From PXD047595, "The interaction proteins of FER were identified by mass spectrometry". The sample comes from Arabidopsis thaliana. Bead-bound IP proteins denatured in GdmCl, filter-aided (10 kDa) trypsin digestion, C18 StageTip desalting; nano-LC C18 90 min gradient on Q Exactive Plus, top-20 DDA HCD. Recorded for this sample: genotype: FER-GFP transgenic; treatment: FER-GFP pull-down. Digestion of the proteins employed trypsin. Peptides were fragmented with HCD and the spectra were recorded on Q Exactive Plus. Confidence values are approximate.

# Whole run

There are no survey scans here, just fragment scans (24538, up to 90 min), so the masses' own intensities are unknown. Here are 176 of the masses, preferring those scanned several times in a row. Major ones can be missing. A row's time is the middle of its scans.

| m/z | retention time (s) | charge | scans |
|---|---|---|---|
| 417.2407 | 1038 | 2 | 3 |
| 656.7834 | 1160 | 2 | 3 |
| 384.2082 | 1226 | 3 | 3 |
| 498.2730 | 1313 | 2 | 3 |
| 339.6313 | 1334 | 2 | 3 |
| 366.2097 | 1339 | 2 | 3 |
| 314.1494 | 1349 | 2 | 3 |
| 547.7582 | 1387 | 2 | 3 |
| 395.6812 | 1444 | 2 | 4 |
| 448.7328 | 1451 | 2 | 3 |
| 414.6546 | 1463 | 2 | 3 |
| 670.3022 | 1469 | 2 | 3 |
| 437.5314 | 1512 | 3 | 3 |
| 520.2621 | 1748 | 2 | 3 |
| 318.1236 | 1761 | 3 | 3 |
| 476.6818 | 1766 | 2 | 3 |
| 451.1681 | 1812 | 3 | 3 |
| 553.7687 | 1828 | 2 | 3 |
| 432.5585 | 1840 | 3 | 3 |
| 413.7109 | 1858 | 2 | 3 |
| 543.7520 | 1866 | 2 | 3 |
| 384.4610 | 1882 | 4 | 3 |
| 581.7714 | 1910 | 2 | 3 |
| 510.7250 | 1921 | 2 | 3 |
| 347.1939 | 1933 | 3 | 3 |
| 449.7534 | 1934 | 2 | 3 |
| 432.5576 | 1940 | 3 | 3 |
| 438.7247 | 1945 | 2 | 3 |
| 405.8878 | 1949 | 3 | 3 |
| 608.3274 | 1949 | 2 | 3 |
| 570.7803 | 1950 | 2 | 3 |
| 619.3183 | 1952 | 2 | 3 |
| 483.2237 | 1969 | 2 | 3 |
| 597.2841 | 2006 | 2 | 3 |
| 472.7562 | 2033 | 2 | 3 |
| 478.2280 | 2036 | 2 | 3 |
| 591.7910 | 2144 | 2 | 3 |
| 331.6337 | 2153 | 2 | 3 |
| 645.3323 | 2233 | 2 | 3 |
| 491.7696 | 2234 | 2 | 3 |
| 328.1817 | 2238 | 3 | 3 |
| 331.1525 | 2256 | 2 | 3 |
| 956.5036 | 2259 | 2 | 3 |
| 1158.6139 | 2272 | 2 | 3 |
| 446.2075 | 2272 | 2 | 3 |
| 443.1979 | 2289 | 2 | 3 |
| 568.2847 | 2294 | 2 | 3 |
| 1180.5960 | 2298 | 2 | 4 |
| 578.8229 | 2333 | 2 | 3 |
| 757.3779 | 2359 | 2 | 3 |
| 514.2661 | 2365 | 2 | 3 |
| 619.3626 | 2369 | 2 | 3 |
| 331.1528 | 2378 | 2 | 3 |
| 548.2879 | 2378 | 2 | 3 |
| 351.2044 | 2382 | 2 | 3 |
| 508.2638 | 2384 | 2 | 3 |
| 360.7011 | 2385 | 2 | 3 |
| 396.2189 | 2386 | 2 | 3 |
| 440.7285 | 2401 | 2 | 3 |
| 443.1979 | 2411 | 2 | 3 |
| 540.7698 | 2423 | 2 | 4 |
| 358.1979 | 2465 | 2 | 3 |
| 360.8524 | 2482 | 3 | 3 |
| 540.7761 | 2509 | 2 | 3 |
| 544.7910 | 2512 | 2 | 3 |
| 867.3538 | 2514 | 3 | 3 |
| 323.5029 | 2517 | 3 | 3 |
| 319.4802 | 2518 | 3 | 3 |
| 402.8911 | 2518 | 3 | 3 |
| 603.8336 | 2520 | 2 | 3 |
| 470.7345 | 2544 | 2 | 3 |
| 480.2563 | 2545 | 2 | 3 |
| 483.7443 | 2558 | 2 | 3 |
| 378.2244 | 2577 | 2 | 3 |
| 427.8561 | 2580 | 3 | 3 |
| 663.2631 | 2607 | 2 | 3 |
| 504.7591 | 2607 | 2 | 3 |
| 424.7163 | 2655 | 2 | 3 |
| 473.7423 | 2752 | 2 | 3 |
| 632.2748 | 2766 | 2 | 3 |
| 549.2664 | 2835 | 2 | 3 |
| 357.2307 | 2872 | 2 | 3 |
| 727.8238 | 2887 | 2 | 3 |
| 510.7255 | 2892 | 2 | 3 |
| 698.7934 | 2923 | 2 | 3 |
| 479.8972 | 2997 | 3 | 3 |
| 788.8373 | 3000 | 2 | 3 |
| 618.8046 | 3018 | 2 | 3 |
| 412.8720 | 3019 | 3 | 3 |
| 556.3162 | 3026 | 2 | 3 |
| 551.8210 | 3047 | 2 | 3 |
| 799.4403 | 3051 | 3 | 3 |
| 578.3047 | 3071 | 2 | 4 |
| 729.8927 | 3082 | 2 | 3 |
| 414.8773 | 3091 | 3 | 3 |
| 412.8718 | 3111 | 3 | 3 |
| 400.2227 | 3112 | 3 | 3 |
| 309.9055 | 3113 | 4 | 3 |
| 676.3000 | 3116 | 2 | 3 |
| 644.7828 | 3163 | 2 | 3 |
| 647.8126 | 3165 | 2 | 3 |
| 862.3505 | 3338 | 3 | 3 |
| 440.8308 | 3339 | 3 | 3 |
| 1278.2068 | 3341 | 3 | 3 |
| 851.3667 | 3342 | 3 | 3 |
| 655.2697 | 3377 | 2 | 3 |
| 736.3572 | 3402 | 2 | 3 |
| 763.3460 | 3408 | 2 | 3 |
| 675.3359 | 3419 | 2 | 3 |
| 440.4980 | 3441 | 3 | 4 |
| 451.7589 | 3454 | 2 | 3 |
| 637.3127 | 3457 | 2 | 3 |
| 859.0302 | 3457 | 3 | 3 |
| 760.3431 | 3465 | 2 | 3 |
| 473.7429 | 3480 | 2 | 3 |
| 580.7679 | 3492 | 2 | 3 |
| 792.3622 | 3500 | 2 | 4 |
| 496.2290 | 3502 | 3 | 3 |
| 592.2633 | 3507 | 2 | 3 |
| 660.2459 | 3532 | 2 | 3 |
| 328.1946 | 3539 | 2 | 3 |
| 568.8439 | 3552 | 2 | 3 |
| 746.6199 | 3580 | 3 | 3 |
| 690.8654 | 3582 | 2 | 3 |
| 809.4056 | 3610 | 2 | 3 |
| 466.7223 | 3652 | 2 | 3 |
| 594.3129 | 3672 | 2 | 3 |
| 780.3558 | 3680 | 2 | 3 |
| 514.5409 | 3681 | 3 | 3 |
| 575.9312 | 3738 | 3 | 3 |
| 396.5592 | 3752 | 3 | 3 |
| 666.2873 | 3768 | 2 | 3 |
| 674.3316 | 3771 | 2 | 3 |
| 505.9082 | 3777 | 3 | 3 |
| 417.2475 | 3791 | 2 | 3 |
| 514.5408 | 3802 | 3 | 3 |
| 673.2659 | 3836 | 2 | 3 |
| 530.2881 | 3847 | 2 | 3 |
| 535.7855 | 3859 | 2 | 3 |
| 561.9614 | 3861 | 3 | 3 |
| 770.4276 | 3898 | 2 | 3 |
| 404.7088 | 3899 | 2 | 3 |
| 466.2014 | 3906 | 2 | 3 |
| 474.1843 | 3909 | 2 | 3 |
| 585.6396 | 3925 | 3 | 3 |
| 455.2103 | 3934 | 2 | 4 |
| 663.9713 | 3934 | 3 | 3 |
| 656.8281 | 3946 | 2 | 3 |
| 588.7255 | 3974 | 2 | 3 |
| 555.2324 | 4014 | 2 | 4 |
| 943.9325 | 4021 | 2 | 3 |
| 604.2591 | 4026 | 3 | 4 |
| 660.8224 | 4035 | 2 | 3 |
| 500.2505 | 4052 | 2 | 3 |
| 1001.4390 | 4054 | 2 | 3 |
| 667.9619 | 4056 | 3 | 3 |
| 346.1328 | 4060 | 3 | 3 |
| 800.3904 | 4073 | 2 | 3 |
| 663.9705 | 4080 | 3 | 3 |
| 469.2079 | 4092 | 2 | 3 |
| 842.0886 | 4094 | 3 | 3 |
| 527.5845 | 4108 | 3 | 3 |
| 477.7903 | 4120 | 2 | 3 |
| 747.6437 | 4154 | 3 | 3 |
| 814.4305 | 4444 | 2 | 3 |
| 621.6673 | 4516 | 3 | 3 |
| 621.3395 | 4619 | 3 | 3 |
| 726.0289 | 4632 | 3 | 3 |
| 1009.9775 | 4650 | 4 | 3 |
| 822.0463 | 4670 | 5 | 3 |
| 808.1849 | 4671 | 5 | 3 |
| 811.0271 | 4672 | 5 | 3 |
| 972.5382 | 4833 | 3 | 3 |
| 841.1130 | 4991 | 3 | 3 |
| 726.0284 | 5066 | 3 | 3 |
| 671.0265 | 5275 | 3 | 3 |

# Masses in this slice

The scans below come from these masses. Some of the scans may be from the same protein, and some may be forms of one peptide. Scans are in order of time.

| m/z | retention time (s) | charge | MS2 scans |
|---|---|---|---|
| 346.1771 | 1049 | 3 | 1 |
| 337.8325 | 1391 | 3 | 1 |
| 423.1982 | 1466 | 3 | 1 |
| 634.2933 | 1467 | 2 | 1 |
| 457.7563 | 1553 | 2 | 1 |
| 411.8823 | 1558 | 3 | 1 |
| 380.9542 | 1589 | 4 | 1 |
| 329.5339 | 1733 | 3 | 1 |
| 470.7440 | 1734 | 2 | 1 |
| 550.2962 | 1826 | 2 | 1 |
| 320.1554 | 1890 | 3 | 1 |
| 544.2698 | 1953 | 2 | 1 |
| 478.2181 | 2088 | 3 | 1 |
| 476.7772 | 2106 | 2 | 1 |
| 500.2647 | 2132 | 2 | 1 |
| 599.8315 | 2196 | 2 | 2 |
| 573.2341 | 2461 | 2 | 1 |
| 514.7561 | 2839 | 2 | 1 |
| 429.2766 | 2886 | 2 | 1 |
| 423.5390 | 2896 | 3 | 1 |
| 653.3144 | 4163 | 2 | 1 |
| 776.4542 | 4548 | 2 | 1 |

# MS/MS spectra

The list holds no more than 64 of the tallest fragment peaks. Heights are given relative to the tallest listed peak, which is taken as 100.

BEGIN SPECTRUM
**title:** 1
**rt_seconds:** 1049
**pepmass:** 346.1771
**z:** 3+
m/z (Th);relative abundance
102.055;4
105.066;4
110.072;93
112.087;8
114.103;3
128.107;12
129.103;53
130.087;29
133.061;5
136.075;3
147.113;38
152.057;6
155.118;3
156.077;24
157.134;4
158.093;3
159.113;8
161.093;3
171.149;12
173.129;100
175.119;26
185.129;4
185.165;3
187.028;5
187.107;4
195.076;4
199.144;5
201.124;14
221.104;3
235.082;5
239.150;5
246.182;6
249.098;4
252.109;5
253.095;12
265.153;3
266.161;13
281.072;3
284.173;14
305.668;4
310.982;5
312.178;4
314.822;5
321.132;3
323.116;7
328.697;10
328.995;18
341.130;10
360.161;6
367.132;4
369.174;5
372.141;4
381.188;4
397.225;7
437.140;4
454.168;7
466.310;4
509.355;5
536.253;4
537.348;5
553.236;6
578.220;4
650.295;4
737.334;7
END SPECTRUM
Call: SIVSNHDHK
Conf.: 99%
What each peak is: y1 (147.113), y2 (284.173), y4 (536.253), y5 (650.295), y6 (737.334), y6^2 (369.174), b2 (201.124), y1-H2O (129.103), y1-NH3 (130.087), y2-H2O (266.161), y3-H2O (381.188), y6-H2O^2 (360.161), a2 (173.129), VS-CO internal (159.113), VS internal (187.107), NH internal (252.109), HD internal (253.095), SNHD internal (454.168), imm. H (110.072)

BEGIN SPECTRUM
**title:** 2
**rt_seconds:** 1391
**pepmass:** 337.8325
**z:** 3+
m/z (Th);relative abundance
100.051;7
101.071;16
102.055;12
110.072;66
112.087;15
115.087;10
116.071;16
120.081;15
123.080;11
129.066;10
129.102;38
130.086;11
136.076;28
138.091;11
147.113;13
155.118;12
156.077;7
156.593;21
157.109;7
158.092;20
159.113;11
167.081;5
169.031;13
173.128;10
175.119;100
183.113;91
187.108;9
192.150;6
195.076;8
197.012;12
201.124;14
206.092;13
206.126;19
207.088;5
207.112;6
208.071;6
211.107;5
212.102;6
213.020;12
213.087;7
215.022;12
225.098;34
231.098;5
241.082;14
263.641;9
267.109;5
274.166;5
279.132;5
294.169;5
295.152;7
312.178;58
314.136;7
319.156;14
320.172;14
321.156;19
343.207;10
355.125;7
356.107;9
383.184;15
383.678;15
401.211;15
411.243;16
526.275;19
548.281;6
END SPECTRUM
Call: EVQEDVHR
Conf.: 95%
What each peak is: y1 (175.119), y2 (312.178), y2^2 (156.593), y3 (411.243), y3^2 (206.126), y4 (526.275), y4^2 (263.641), y1-H2O (157.109), y1-NH3 (158.092), y2-H2O (294.169), y2-NH3 (295.152), y5-H2O^2 (319.156), y6-H2O^2 (383.184), y6-NH3^2 (383.678), b2-H2O (211.107), a1 (102.055), a2 (201.124), imm. Q (101.071), imm. H (110.072), imm. R-NH3 (112.087)

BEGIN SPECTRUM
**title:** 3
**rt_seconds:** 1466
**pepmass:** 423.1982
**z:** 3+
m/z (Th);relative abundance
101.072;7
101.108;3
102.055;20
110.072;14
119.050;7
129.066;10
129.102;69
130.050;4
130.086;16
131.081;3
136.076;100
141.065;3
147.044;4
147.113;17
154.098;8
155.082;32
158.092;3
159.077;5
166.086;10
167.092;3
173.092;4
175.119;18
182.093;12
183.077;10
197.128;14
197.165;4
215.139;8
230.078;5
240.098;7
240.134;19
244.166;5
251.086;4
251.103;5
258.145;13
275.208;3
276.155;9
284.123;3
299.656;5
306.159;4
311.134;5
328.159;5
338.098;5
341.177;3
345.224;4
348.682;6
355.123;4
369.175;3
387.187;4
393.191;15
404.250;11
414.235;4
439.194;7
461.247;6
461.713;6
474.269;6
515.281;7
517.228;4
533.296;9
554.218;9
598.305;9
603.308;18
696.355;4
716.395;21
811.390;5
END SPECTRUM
Call: QAEQDYEKEK
Conf.: 99%
What each peak is: y1 (147.113), y2 (276.155), y3 (404.250), y4 (533.296), y5 (696.355), y5^2 (348.682), y6 (811.390), y1-H2O (129.102), y1-NH3 (130.086), y2-H2O (258.145), y4-H2O (515.281), y7-NH3^2 (461.713), b2-H2O (182.093), b2-NH3 (183.077), b3-H2O (311.134), b4-H2O (439.194), b5-H2O (554.218), a1 (101.072), EKE-H2O internal (369.175), EKE internal (387.187), imm. K (101.108), imm. E (102.055), imm. Y (136.076)

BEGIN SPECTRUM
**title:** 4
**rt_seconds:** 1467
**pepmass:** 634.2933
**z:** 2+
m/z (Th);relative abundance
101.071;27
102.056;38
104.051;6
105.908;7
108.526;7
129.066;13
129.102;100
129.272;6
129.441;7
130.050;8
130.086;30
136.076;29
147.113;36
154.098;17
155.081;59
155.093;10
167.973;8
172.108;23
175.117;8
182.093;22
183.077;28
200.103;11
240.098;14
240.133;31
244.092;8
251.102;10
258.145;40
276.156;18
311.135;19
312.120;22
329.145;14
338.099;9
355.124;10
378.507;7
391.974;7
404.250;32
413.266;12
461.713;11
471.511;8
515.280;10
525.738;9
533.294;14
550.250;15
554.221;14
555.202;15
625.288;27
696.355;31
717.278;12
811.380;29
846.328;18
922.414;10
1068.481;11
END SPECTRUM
The same neutral mass as scan 3, at another charge and at about the same time. Recurring here: scan 3's y1, y2, y3, y4, y5 and y6.
Call: QAEQDYEKEK
Conf.: 99%
What each peak is: y1 (147.113), y2 (276.156), y3 (404.250), y4 (533.294), y5 (696.355), y6 (811.380), y8 (1068.481), b2 (200.103), b3 (329.145), y1-H2O (129.102), y1-NH3 (130.086), y2-H2O (258.145), y4-H2O (515.280), y7-NH3 (922.414), y7-NH3^2 (461.713), y8-H2O^2 (525.738), b2-H2O (182.093), b2-NH3 (183.077), b3-H2O (311.135), b3-NH3 (312.120), b5-H2O (554.221), b5-NH3 (555.202), b6-H2O (717.278), b7-H2O (846.328), a1 (101.071), a2 (172.108), prec-H2O^2 (625.288), QD internal (244.092), YEKE internal (550.250), imm. E (102.056), imm. Y (136.076)

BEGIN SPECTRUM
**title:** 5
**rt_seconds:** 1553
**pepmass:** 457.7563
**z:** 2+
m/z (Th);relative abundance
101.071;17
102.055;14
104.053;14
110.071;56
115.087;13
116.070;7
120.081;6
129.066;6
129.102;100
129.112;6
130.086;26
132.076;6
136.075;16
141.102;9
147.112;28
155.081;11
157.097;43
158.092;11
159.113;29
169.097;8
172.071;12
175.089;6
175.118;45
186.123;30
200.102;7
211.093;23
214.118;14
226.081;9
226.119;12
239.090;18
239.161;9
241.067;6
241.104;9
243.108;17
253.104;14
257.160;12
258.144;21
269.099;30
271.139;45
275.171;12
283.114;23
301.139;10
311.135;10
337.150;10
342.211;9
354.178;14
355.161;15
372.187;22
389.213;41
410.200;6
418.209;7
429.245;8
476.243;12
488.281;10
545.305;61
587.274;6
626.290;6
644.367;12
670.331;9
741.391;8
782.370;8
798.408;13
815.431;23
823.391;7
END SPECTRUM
Call: VGNVGVNQK
Conf.: 99%
What each peak is: y1 (147.112), y2 (275.171), y3 (389.213), y4 (488.281), y5 (545.305), y6 (644.367), y8 (815.431), b2 (157.097), b3 (271.139), y1-NH3 (130.086), y2-H2O (257.160), y2-NH3 (258.144), y3-NH3 (372.187), y7-NH3 (741.391), y8-NH3 (798.408), b5-NH3 (410.200), a2 (129.102), GN internal (172.071), NV-CO internal (186.123), NV internal (214.118), NQ internal (243.108), imm. Q (101.071)

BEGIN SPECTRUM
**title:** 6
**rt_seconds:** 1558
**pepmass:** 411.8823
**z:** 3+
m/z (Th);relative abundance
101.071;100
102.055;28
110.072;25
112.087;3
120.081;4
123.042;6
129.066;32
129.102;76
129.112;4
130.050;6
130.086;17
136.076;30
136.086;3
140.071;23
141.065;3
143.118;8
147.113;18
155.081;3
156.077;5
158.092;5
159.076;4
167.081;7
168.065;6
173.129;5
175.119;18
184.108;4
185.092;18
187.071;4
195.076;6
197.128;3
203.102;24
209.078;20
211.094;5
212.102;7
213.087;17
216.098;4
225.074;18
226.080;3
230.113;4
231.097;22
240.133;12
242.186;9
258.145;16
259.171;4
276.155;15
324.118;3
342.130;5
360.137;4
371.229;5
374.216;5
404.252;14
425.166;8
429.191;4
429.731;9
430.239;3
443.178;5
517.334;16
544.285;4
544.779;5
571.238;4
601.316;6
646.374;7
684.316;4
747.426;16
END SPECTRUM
Call: GAQTETELKEK
Conf.: 98%
What each peak is: y1 (147.113), y2 (276.155), y3 (404.252), y4 (517.334), y4^2 (259.171), y5 (646.374), y6 (747.426), y6^2 (374.216), b2 (129.066), y1-H2O (129.102), y1-NH3 (130.086), y2-H2O (258.145), y7-H2O^2 (429.731), y9-H2O^2 (544.285), y9-NH3^2 (544.779), b6-NH3 (571.238), a2 (101.071), ELK internal (371.229), imm. E (102.055)

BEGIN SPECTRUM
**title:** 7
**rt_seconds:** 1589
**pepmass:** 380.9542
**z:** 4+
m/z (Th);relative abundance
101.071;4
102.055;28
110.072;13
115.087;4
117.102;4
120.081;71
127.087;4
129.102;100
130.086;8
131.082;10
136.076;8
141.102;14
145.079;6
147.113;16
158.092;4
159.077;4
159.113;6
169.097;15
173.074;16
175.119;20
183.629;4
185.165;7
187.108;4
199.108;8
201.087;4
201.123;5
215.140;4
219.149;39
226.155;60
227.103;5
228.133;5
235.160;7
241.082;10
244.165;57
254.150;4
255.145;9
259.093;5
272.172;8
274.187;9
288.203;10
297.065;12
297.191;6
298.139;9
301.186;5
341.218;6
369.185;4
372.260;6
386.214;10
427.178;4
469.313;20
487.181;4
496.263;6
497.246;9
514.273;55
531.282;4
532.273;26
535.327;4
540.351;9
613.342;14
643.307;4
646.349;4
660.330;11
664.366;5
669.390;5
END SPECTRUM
Call: APKPAEEEEAPKPK
Conf.: 99%
What each peak is: y1 (147.113), y2 (244.165), y3 (372.260), y4 (469.313), y4^2 (235.160), y5 (540.351), y6 (669.390), b2 (169.097), b3 (297.191), y1-H2O (129.102), y1-NH3 (130.086), y2-H2O (226.155), a2 (141.102), imm. E (102.055)

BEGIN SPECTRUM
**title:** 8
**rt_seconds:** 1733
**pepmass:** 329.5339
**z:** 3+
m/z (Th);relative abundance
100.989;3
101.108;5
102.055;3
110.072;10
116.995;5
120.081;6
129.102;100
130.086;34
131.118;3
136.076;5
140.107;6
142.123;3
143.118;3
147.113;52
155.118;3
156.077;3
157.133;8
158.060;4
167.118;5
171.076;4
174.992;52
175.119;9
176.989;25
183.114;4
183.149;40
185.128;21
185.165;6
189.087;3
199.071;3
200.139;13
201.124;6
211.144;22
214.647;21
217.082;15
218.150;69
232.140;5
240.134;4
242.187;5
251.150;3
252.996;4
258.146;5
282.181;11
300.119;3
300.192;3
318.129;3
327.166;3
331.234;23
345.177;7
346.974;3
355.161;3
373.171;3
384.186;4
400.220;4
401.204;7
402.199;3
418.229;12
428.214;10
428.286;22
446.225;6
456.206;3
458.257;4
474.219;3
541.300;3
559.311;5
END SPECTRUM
Call: IKTDTPIAK
Conf.: 99%
What each peak is: y1 (147.113), y2 (218.150), y3 (331.234), y4 (428.286), y4^2 (214.647), b2 (242.187), b4 (458.257), b5 (559.311), y1-H2O (129.102), y1-NH3 (130.086), y2-H2O (200.139), y2-NH3 (201.124), b5-H2O (541.300), PIA internal (282.181), TDT-H2O internal (300.119), TDT internal (318.129), KTD-H2O internal (327.166), KTD internal (345.177), KTDT internal (446.225), imm. K (101.108)

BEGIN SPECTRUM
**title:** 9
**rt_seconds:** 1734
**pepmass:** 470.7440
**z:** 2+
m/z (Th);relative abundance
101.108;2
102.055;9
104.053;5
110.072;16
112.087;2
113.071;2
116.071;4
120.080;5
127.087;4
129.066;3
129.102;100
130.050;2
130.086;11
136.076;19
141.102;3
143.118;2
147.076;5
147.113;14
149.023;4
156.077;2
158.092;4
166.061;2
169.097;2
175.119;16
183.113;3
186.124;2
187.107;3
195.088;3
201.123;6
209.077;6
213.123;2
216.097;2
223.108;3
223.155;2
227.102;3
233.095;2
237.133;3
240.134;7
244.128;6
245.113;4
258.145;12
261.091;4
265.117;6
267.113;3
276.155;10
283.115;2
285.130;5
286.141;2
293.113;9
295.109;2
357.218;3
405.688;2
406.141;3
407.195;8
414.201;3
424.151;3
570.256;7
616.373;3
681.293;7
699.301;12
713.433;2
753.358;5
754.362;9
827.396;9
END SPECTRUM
Call: IKEYMEK
Conf.: 99%
What each peak is: y1 (147.113), y2 (276.155), y3 (407.195), y4 (570.256), y5 (699.301), y6 (827.396), y6^2 (414.201), y1-H2O (129.102), y1-NH3 (130.086), y2-H2O (258.145), y5-H2O (681.293), y6-NH3^2 (405.688), EYM-H2O internal (406.141), EYM internal (424.151), imm. K (101.108), imm. E (102.055), imm. M (104.053), imm. Y (136.076)

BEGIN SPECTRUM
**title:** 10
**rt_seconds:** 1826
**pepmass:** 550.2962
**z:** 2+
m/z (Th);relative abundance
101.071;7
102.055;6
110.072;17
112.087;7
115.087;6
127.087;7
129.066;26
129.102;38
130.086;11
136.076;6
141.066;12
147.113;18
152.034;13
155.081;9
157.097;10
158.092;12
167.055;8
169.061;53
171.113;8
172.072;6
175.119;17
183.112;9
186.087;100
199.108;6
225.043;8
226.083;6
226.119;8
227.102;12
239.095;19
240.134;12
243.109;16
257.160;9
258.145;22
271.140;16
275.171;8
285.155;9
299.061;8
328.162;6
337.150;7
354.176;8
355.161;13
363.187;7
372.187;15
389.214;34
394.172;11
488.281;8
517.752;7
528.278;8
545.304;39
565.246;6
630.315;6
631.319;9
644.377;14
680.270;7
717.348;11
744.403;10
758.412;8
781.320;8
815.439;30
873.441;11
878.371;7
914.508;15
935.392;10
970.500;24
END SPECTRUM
Against scan 5, the neutral mass is about 185.08 Da heavier. Shared peaks include scan 5's y1, y2, y3, y4, y5, y6 and y8.
Call: GQVGNVGVNQK
Conf.: 99%
What each peak is: y1 (147.113), y2 (275.171), y3 (389.214), y4 (488.281), y5 (545.304), y6 (644.377), y7 (758.412), y8 (815.439), y9 (914.508), b2 (186.087), b3 (285.155), y1-H2O (129.102), y1-NH3 (130.086), y2-NH3 (258.145), y3-NH3 (372.187), y5-NH3 (528.278), b2-NH3 (169.061), a2 (158.092), a3 (257.160), VG internal (157.097), GN internal (172.072), NQ internal (243.109), VGN internal (271.140), GNVG internal (328.162), imm. Q (101.071)

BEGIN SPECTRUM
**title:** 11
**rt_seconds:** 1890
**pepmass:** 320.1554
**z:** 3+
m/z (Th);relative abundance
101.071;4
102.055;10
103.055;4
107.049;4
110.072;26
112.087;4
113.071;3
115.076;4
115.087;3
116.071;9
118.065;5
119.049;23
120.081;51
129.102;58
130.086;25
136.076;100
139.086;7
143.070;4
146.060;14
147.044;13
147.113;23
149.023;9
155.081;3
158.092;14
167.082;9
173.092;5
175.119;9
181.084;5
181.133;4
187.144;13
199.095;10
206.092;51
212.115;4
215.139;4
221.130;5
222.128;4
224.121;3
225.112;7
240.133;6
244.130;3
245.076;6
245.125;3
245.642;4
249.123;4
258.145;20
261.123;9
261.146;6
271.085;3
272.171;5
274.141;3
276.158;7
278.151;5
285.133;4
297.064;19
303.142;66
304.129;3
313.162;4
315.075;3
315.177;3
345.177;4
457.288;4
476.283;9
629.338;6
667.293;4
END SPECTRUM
Call: YKDEFEK
Conf.: 90%
What each peak is: y1 (147.113), y2 (276.158), y3^2 (212.115), y5 (667.293), y1-H2O (129.102), y1-NH3 (130.086), y2-H2O (258.145), imm. E (102.055), imm. F (120.081), imm. Y (136.076)

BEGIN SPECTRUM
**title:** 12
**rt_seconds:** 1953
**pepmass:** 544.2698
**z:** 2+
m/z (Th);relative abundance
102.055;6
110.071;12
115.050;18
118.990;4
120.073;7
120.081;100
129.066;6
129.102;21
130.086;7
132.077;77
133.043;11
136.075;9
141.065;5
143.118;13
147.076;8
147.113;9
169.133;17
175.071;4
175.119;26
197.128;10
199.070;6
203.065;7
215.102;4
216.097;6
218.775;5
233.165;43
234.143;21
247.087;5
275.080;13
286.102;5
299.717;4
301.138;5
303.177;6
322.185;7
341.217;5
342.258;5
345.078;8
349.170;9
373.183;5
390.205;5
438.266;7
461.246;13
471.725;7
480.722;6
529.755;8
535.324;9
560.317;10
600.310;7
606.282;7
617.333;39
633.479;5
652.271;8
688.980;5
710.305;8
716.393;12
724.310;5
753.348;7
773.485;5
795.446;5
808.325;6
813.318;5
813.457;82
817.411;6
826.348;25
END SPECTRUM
Call: NC(cam)PVGVASQR
Conf.: 99%
What each peak is: y1 (175.119), y2 (303.177), y3 (390.205), y4 (461.246), y5 (560.317), y6 (617.333), y7 (716.393), y8 (813.457), b2 (275.080), y3-NH3 (373.183), y6-NH3 (600.310), y8-H2O (795.446), a2 (247.087), imm. C(cam) (133.043)

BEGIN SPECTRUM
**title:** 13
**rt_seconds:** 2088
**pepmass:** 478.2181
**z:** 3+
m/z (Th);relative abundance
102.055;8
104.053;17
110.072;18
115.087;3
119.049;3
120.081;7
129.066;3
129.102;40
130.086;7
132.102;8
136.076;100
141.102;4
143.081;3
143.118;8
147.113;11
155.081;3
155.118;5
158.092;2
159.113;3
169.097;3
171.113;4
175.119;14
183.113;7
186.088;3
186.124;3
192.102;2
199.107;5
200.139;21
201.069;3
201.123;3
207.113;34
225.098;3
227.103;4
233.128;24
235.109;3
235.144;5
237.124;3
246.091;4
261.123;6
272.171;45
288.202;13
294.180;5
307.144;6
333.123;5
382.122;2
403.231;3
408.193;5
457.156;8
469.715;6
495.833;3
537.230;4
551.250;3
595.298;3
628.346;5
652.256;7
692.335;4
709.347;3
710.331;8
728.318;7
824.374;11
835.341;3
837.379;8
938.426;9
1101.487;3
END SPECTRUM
Call: AYPYTGKDETC(cam)K
Conf.: 99%
What each peak is: y1 (147.113), y2 (307.144), y3 (408.193), y4 (537.230), y5 (652.256), y7 (837.379), y8 (938.426), y8^2 (469.715), y9 (1101.487), y9^2 (551.250), b2 (235.109), y1-H2O (129.102), y1-NH3 (130.086), a2 (207.113), imm. E (102.055), imm. Y (136.076)

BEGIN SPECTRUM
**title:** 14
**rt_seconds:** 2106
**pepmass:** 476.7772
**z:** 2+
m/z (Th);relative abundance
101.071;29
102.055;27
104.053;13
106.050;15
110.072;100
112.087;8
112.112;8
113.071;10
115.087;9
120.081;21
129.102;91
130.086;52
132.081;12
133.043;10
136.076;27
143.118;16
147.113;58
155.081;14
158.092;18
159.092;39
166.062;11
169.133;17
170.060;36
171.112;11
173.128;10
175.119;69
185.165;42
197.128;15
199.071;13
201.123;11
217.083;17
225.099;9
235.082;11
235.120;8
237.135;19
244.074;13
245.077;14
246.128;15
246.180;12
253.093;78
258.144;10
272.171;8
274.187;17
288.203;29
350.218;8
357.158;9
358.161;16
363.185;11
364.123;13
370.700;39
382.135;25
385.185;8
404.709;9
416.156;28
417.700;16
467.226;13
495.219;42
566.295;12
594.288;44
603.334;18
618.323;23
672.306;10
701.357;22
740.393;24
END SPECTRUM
Call: IVHDELVK
Conf.: 99%
What each peak is: y1 (147.113), y2 (246.180), y5 (603.334), y6 (740.393), y6^2 (370.700), b3 (350.218), b5 (594.288), y1-H2O (129.102), y1-NH3 (130.086), a2 (185.165), a5 (566.295), DEL internal (358.161), HDE-H2O internal (364.123), HDE internal (382.135), HDEL internal (495.219), imm. E (102.055), imm. H (110.072)

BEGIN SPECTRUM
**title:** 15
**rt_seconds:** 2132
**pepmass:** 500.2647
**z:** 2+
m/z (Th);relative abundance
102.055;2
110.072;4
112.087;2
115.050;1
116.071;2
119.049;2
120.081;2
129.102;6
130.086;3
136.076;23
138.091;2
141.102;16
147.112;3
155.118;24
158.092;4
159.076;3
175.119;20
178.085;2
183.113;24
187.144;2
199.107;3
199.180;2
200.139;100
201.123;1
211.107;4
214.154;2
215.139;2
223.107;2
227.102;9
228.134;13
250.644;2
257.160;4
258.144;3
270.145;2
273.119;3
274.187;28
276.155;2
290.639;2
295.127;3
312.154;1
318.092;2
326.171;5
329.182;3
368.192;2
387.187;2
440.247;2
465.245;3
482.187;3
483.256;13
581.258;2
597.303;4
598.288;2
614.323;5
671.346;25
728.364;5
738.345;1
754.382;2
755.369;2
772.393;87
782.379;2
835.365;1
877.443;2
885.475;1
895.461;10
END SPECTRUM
Call: NITGNPEVR
Conf.: 99%
What each peak is: y1 (175.119), y2 (274.187), y4^2 (250.644), y5 (614.323), y6 (671.346), y7 (772.393), y8 (885.475), b2 (228.134), b3 (329.182), b6 (597.303), y1-NH3 (158.092), y2-NH3 (257.160), y4-NH3 (483.256), y7-H2O (754.382), y7-NH3 (755.369), b2-NH3 (211.107), b3-NH3 (312.154), b4-H2O (368.192), a2 (200.139), TG internal (159.076), IT-CO internal (187.144), PE-CO internal (199.107), IT internal (215.139), PE internal (227.102), TGN internal (273.119), PEV internal (326.171), imm. E (102.055), imm. R-NH3 (112.087)

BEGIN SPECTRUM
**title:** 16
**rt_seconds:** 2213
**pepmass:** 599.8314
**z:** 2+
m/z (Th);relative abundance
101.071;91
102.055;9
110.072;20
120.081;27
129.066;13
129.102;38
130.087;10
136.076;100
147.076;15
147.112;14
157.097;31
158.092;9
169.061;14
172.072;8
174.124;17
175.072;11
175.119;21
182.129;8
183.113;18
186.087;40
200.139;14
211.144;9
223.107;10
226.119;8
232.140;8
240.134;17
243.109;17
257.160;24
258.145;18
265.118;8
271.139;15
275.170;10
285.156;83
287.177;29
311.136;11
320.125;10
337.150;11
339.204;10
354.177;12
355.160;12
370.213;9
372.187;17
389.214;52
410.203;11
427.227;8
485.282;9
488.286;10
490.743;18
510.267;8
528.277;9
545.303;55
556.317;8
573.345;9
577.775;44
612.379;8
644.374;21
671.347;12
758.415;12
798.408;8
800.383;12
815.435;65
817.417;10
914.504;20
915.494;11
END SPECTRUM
Against scan 10, this peptide measures about 99.07 Da heavier. The peaks in common include scan 10's y2, y3, y4, y5, y6, y7, y8 and y9. Moved by the same mass: that scan's b2 to 285.156 (b3 here).
Call: VGQVGNVGVNQK
Conf.: 99%
What each peak is: y1 (147.112), y2 (275.170), y3 (389.214), y4 (488.286), y5 (545.303), y6 (644.374), y7 (758.415), y8 (815.435), y9 (914.504), b2 (157.097), b3 (285.156), y1-NH3 (130.087), y2-NH3 (258.145), y3-NH3 (372.187), y5-NH3 (528.277), y8-NH3 (798.408), a2 (129.102), a3 (257.160), VGN internal (271.139), imm. Q (101.071)

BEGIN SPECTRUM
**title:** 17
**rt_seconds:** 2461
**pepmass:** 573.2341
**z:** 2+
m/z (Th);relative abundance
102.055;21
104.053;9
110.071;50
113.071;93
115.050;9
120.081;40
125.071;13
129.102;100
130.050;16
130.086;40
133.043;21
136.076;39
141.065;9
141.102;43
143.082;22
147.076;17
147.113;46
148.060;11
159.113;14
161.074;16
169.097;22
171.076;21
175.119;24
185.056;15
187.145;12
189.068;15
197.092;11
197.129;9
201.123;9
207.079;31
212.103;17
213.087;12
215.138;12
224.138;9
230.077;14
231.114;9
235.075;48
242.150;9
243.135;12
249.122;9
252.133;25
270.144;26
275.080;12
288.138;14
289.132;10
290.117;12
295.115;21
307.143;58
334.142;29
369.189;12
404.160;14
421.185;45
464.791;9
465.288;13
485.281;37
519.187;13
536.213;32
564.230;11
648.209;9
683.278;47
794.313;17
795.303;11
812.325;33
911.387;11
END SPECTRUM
Call: M(ox)SVEFDNC(cam)K
Conf.: 99%
What each peak is: y1 (147.113), y2 (307.143), y3 (421.185), y4 (536.213), y5 (683.278), y6 (812.325), y7 (911.387), b2 (235.075), b3 (334.142), y1-H2O (129.102), y1-NH3 (130.086), y2-H2O (289.132), y2-NH3 (290.117), y3-NH3 (404.160), y4-NH3 (519.187), y6-H2O (794.313), y6-NH3 (795.303), b2-CH4SO (171.076), b3-CH4SO (270.144), a2 (207.079), prec-H2O^2 (564.230), imm. E (102.055), imm. M (104.053), imm. F (120.081), imm. C(cam) (133.043)

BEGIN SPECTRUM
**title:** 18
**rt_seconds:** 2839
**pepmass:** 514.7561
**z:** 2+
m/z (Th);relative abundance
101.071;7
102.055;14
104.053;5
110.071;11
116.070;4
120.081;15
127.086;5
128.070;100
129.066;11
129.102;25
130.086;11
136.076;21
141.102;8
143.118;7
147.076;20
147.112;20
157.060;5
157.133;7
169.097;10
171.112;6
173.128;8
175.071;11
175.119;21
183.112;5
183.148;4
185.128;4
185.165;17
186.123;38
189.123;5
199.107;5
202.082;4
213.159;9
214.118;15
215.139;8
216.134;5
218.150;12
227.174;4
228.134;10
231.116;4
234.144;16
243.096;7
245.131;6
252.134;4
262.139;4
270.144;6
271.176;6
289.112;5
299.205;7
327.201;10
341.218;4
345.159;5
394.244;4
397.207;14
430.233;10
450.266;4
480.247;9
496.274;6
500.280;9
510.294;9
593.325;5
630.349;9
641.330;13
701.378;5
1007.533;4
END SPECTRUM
Call: SSNVMLYSK
Conf.: 99%
What each peak is: y1 (147.112), y2 (234.144), y3 (397.207), y4 (510.294), y5 (641.330), b2 (175.071), b3 (289.112), y1-H2O (129.102), y1-NH3 (130.086), y2-H2O (216.134), b2-H2O (157.060), a2 (147.076), NVM internal (345.159), imm. M (104.053), imm. Y (136.076)

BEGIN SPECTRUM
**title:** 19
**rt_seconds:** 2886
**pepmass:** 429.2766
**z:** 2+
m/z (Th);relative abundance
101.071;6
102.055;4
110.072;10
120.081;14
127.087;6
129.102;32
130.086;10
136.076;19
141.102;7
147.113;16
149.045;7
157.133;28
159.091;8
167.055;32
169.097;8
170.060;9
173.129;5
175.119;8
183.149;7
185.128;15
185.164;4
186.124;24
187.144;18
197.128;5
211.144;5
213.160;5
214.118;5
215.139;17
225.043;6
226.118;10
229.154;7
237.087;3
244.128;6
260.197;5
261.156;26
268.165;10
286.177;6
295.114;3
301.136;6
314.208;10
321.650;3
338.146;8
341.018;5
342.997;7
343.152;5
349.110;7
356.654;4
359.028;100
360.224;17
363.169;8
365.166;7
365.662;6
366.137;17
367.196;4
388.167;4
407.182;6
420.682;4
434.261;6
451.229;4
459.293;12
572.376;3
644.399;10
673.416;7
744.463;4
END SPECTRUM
Call: LATLVVNK
Conf.: 99%
What each peak is: y1 (147.113), y2 (261.156), y3 (360.224), y4 (459.293), y5 (572.376), y7 (744.463), b2 (185.128), b3 (286.177), y1-H2O (129.102), y1-NH3 (130.086), y2-NH3 (244.128), b3-H2O (268.165), a2 (157.133), TLV internal (314.208)

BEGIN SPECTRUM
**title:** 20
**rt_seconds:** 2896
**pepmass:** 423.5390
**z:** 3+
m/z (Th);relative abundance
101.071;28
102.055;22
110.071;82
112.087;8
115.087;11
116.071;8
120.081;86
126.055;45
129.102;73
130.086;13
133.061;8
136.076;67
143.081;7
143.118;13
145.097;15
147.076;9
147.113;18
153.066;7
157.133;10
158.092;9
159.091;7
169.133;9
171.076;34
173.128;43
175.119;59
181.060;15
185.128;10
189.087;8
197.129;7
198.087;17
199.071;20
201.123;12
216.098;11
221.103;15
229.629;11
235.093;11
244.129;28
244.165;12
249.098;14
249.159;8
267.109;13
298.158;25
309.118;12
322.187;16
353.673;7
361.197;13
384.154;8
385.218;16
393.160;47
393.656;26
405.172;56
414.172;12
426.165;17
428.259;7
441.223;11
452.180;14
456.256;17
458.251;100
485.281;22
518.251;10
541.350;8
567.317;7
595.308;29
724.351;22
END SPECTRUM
Call: ESQSIEHPWR
Conf.: 99%
What each peak is: y1 (175.119), y2 (361.197), y3 (458.251), y3^2 (229.629), y4 (595.308), y4^2 (298.158), y5 (724.351), y1-NH3 (158.092), y3-NH3 (441.223), y5-H2O^2 (353.673), y8-NH3^2 (518.251), b2-H2O (199.071), a1 (102.055), a2 (189.087), imm. Q (101.071), imm. H (110.071), imm. R-NH3 (112.087), imm. W (159.091)

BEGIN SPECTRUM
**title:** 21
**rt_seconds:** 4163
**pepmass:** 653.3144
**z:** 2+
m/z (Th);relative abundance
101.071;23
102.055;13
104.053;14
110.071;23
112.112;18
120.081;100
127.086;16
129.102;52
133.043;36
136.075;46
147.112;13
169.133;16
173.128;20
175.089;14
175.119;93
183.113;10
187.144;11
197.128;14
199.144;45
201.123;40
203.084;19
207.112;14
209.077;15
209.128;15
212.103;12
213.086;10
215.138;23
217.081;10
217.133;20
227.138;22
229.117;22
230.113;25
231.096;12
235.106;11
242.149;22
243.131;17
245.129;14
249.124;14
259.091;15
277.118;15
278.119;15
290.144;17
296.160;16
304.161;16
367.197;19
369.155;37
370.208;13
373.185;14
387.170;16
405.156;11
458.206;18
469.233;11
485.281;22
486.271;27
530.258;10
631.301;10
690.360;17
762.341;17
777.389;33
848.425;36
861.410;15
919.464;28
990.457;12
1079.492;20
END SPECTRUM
Call: AMIEVMTPEER
Conf.: 99%
What each peak is: y1 (175.119), y2 (304.161), y4 (530.258), y5 (631.301), y6 (762.341), y7 (861.410), y8 (990.457), b2 (203.084), a2 (175.089), imm. E (102.055), imm. M (104.053)

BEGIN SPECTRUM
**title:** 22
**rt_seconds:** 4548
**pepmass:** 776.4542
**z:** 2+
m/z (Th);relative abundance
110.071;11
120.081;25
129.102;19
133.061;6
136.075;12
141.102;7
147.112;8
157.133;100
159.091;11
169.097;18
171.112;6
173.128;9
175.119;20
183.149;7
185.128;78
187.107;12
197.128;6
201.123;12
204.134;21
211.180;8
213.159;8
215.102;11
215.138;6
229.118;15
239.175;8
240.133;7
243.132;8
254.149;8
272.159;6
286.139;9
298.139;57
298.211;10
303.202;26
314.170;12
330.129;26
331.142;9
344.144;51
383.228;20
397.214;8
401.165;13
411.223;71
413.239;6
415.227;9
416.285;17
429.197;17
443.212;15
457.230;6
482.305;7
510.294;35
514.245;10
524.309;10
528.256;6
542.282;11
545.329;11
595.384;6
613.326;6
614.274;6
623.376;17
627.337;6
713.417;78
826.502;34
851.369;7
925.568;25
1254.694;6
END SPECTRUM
Call: AILDDVVLPAEIVGK
Conf.: 99%
What each peak is: y1 (147.112), y2 (204.134), y3 (303.202), y4 (416.285), y5 (545.329), y7 (713.417), y8 (826.502), y9 (925.568), y12 (1254.694), b2 (185.128), b3 (298.211), b4 (413.239), b6 (627.337), y1-H2O (129.102), y2-NH3 (187.107), a2 (157.133), PAE internal (298.139), DVV internal (314.170), DDV internal (330.129), LDD internal (344.144), LPAE internal (411.223), DDVV internal (429.197), LDDV internal (443.212), ILDD internal (457.230), PAEIV internal (510.294)

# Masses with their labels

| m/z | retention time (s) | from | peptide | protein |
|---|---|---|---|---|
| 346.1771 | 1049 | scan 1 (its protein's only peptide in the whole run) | SIVSNHDHK | ARM repeat superfamily protein (F4IVJ8) (rests on one peptide) |
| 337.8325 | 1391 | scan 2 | EVQEDVHR | OEP80 |
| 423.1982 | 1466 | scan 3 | QAEQDYEKEK | CPN60B1 (or a close relative) |
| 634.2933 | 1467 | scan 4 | QAEQDYEKEK | CPN60B1 (or a close relative) |
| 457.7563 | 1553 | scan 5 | VGNVGVNQK | rpl2-A |
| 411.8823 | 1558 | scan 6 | GAQTETELKEK | CPN60B1 (or a close relative) |
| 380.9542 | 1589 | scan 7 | APKPAEEEEAPKPK | At1g57720 |
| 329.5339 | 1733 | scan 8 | IKTDTPIAK | EMB1467 |
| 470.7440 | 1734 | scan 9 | IKEYMEK | phosphoenolpyruvate carboxylase (A0A7G2EJX0) |
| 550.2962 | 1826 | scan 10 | GQVGNVGVNQK | rpl2-A |
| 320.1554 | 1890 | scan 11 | YKDEFEK | RPN5A |
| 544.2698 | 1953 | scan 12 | NC(cam)PVGVASQR | GLU1 (or a close relative) |
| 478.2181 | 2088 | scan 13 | AYPYTGKDETC(cam)K | ALEU |
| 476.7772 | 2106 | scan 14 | IVHDELVK | FFC |
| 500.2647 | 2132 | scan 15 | NITGNPEVR | B12D protein (A0A178V7L9) |
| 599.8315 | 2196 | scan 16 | VGQVGNVGVNQK | rpl2-A |
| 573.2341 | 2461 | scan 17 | M(ox)SVEFDNC(cam)K | CPN60B1 |
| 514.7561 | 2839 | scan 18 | SSNVMLYSK | RPL24 |
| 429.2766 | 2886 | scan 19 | LATLVVNK | CPN60B1 (or a close relative) |
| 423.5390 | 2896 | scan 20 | ESQSIEHPWR | STP1 |
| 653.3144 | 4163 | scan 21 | AMIEVMTPEER | FFC |
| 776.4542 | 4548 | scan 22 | AILDDVVLPAEIVGK | RPS7A |

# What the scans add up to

- Scans 3, 4, 6, 17 and 19: 4 peptides of Chaperonin 60 subunit beta 1, chloroplastic (CPN60B1, P21240). These scans cover residues 265-273, 313-320, 409-418 and 436-446 of its 600 residues. 3 of the peptides could also come from a close relative.
- Scans 5, 10 and 16: 3 peptides of Large ribosomal subunit protein uL2cz/uL2cy (rpl2-A, P56791). These scans cover residues 190-201 of its 274 residues.
- Scans 14 and 21: 2 peptides of Signal recognition particle subunit SRP54, chloroplastic (FFC, P37107). These scans cover residues 153-160 and 451-461 of its 564 residues.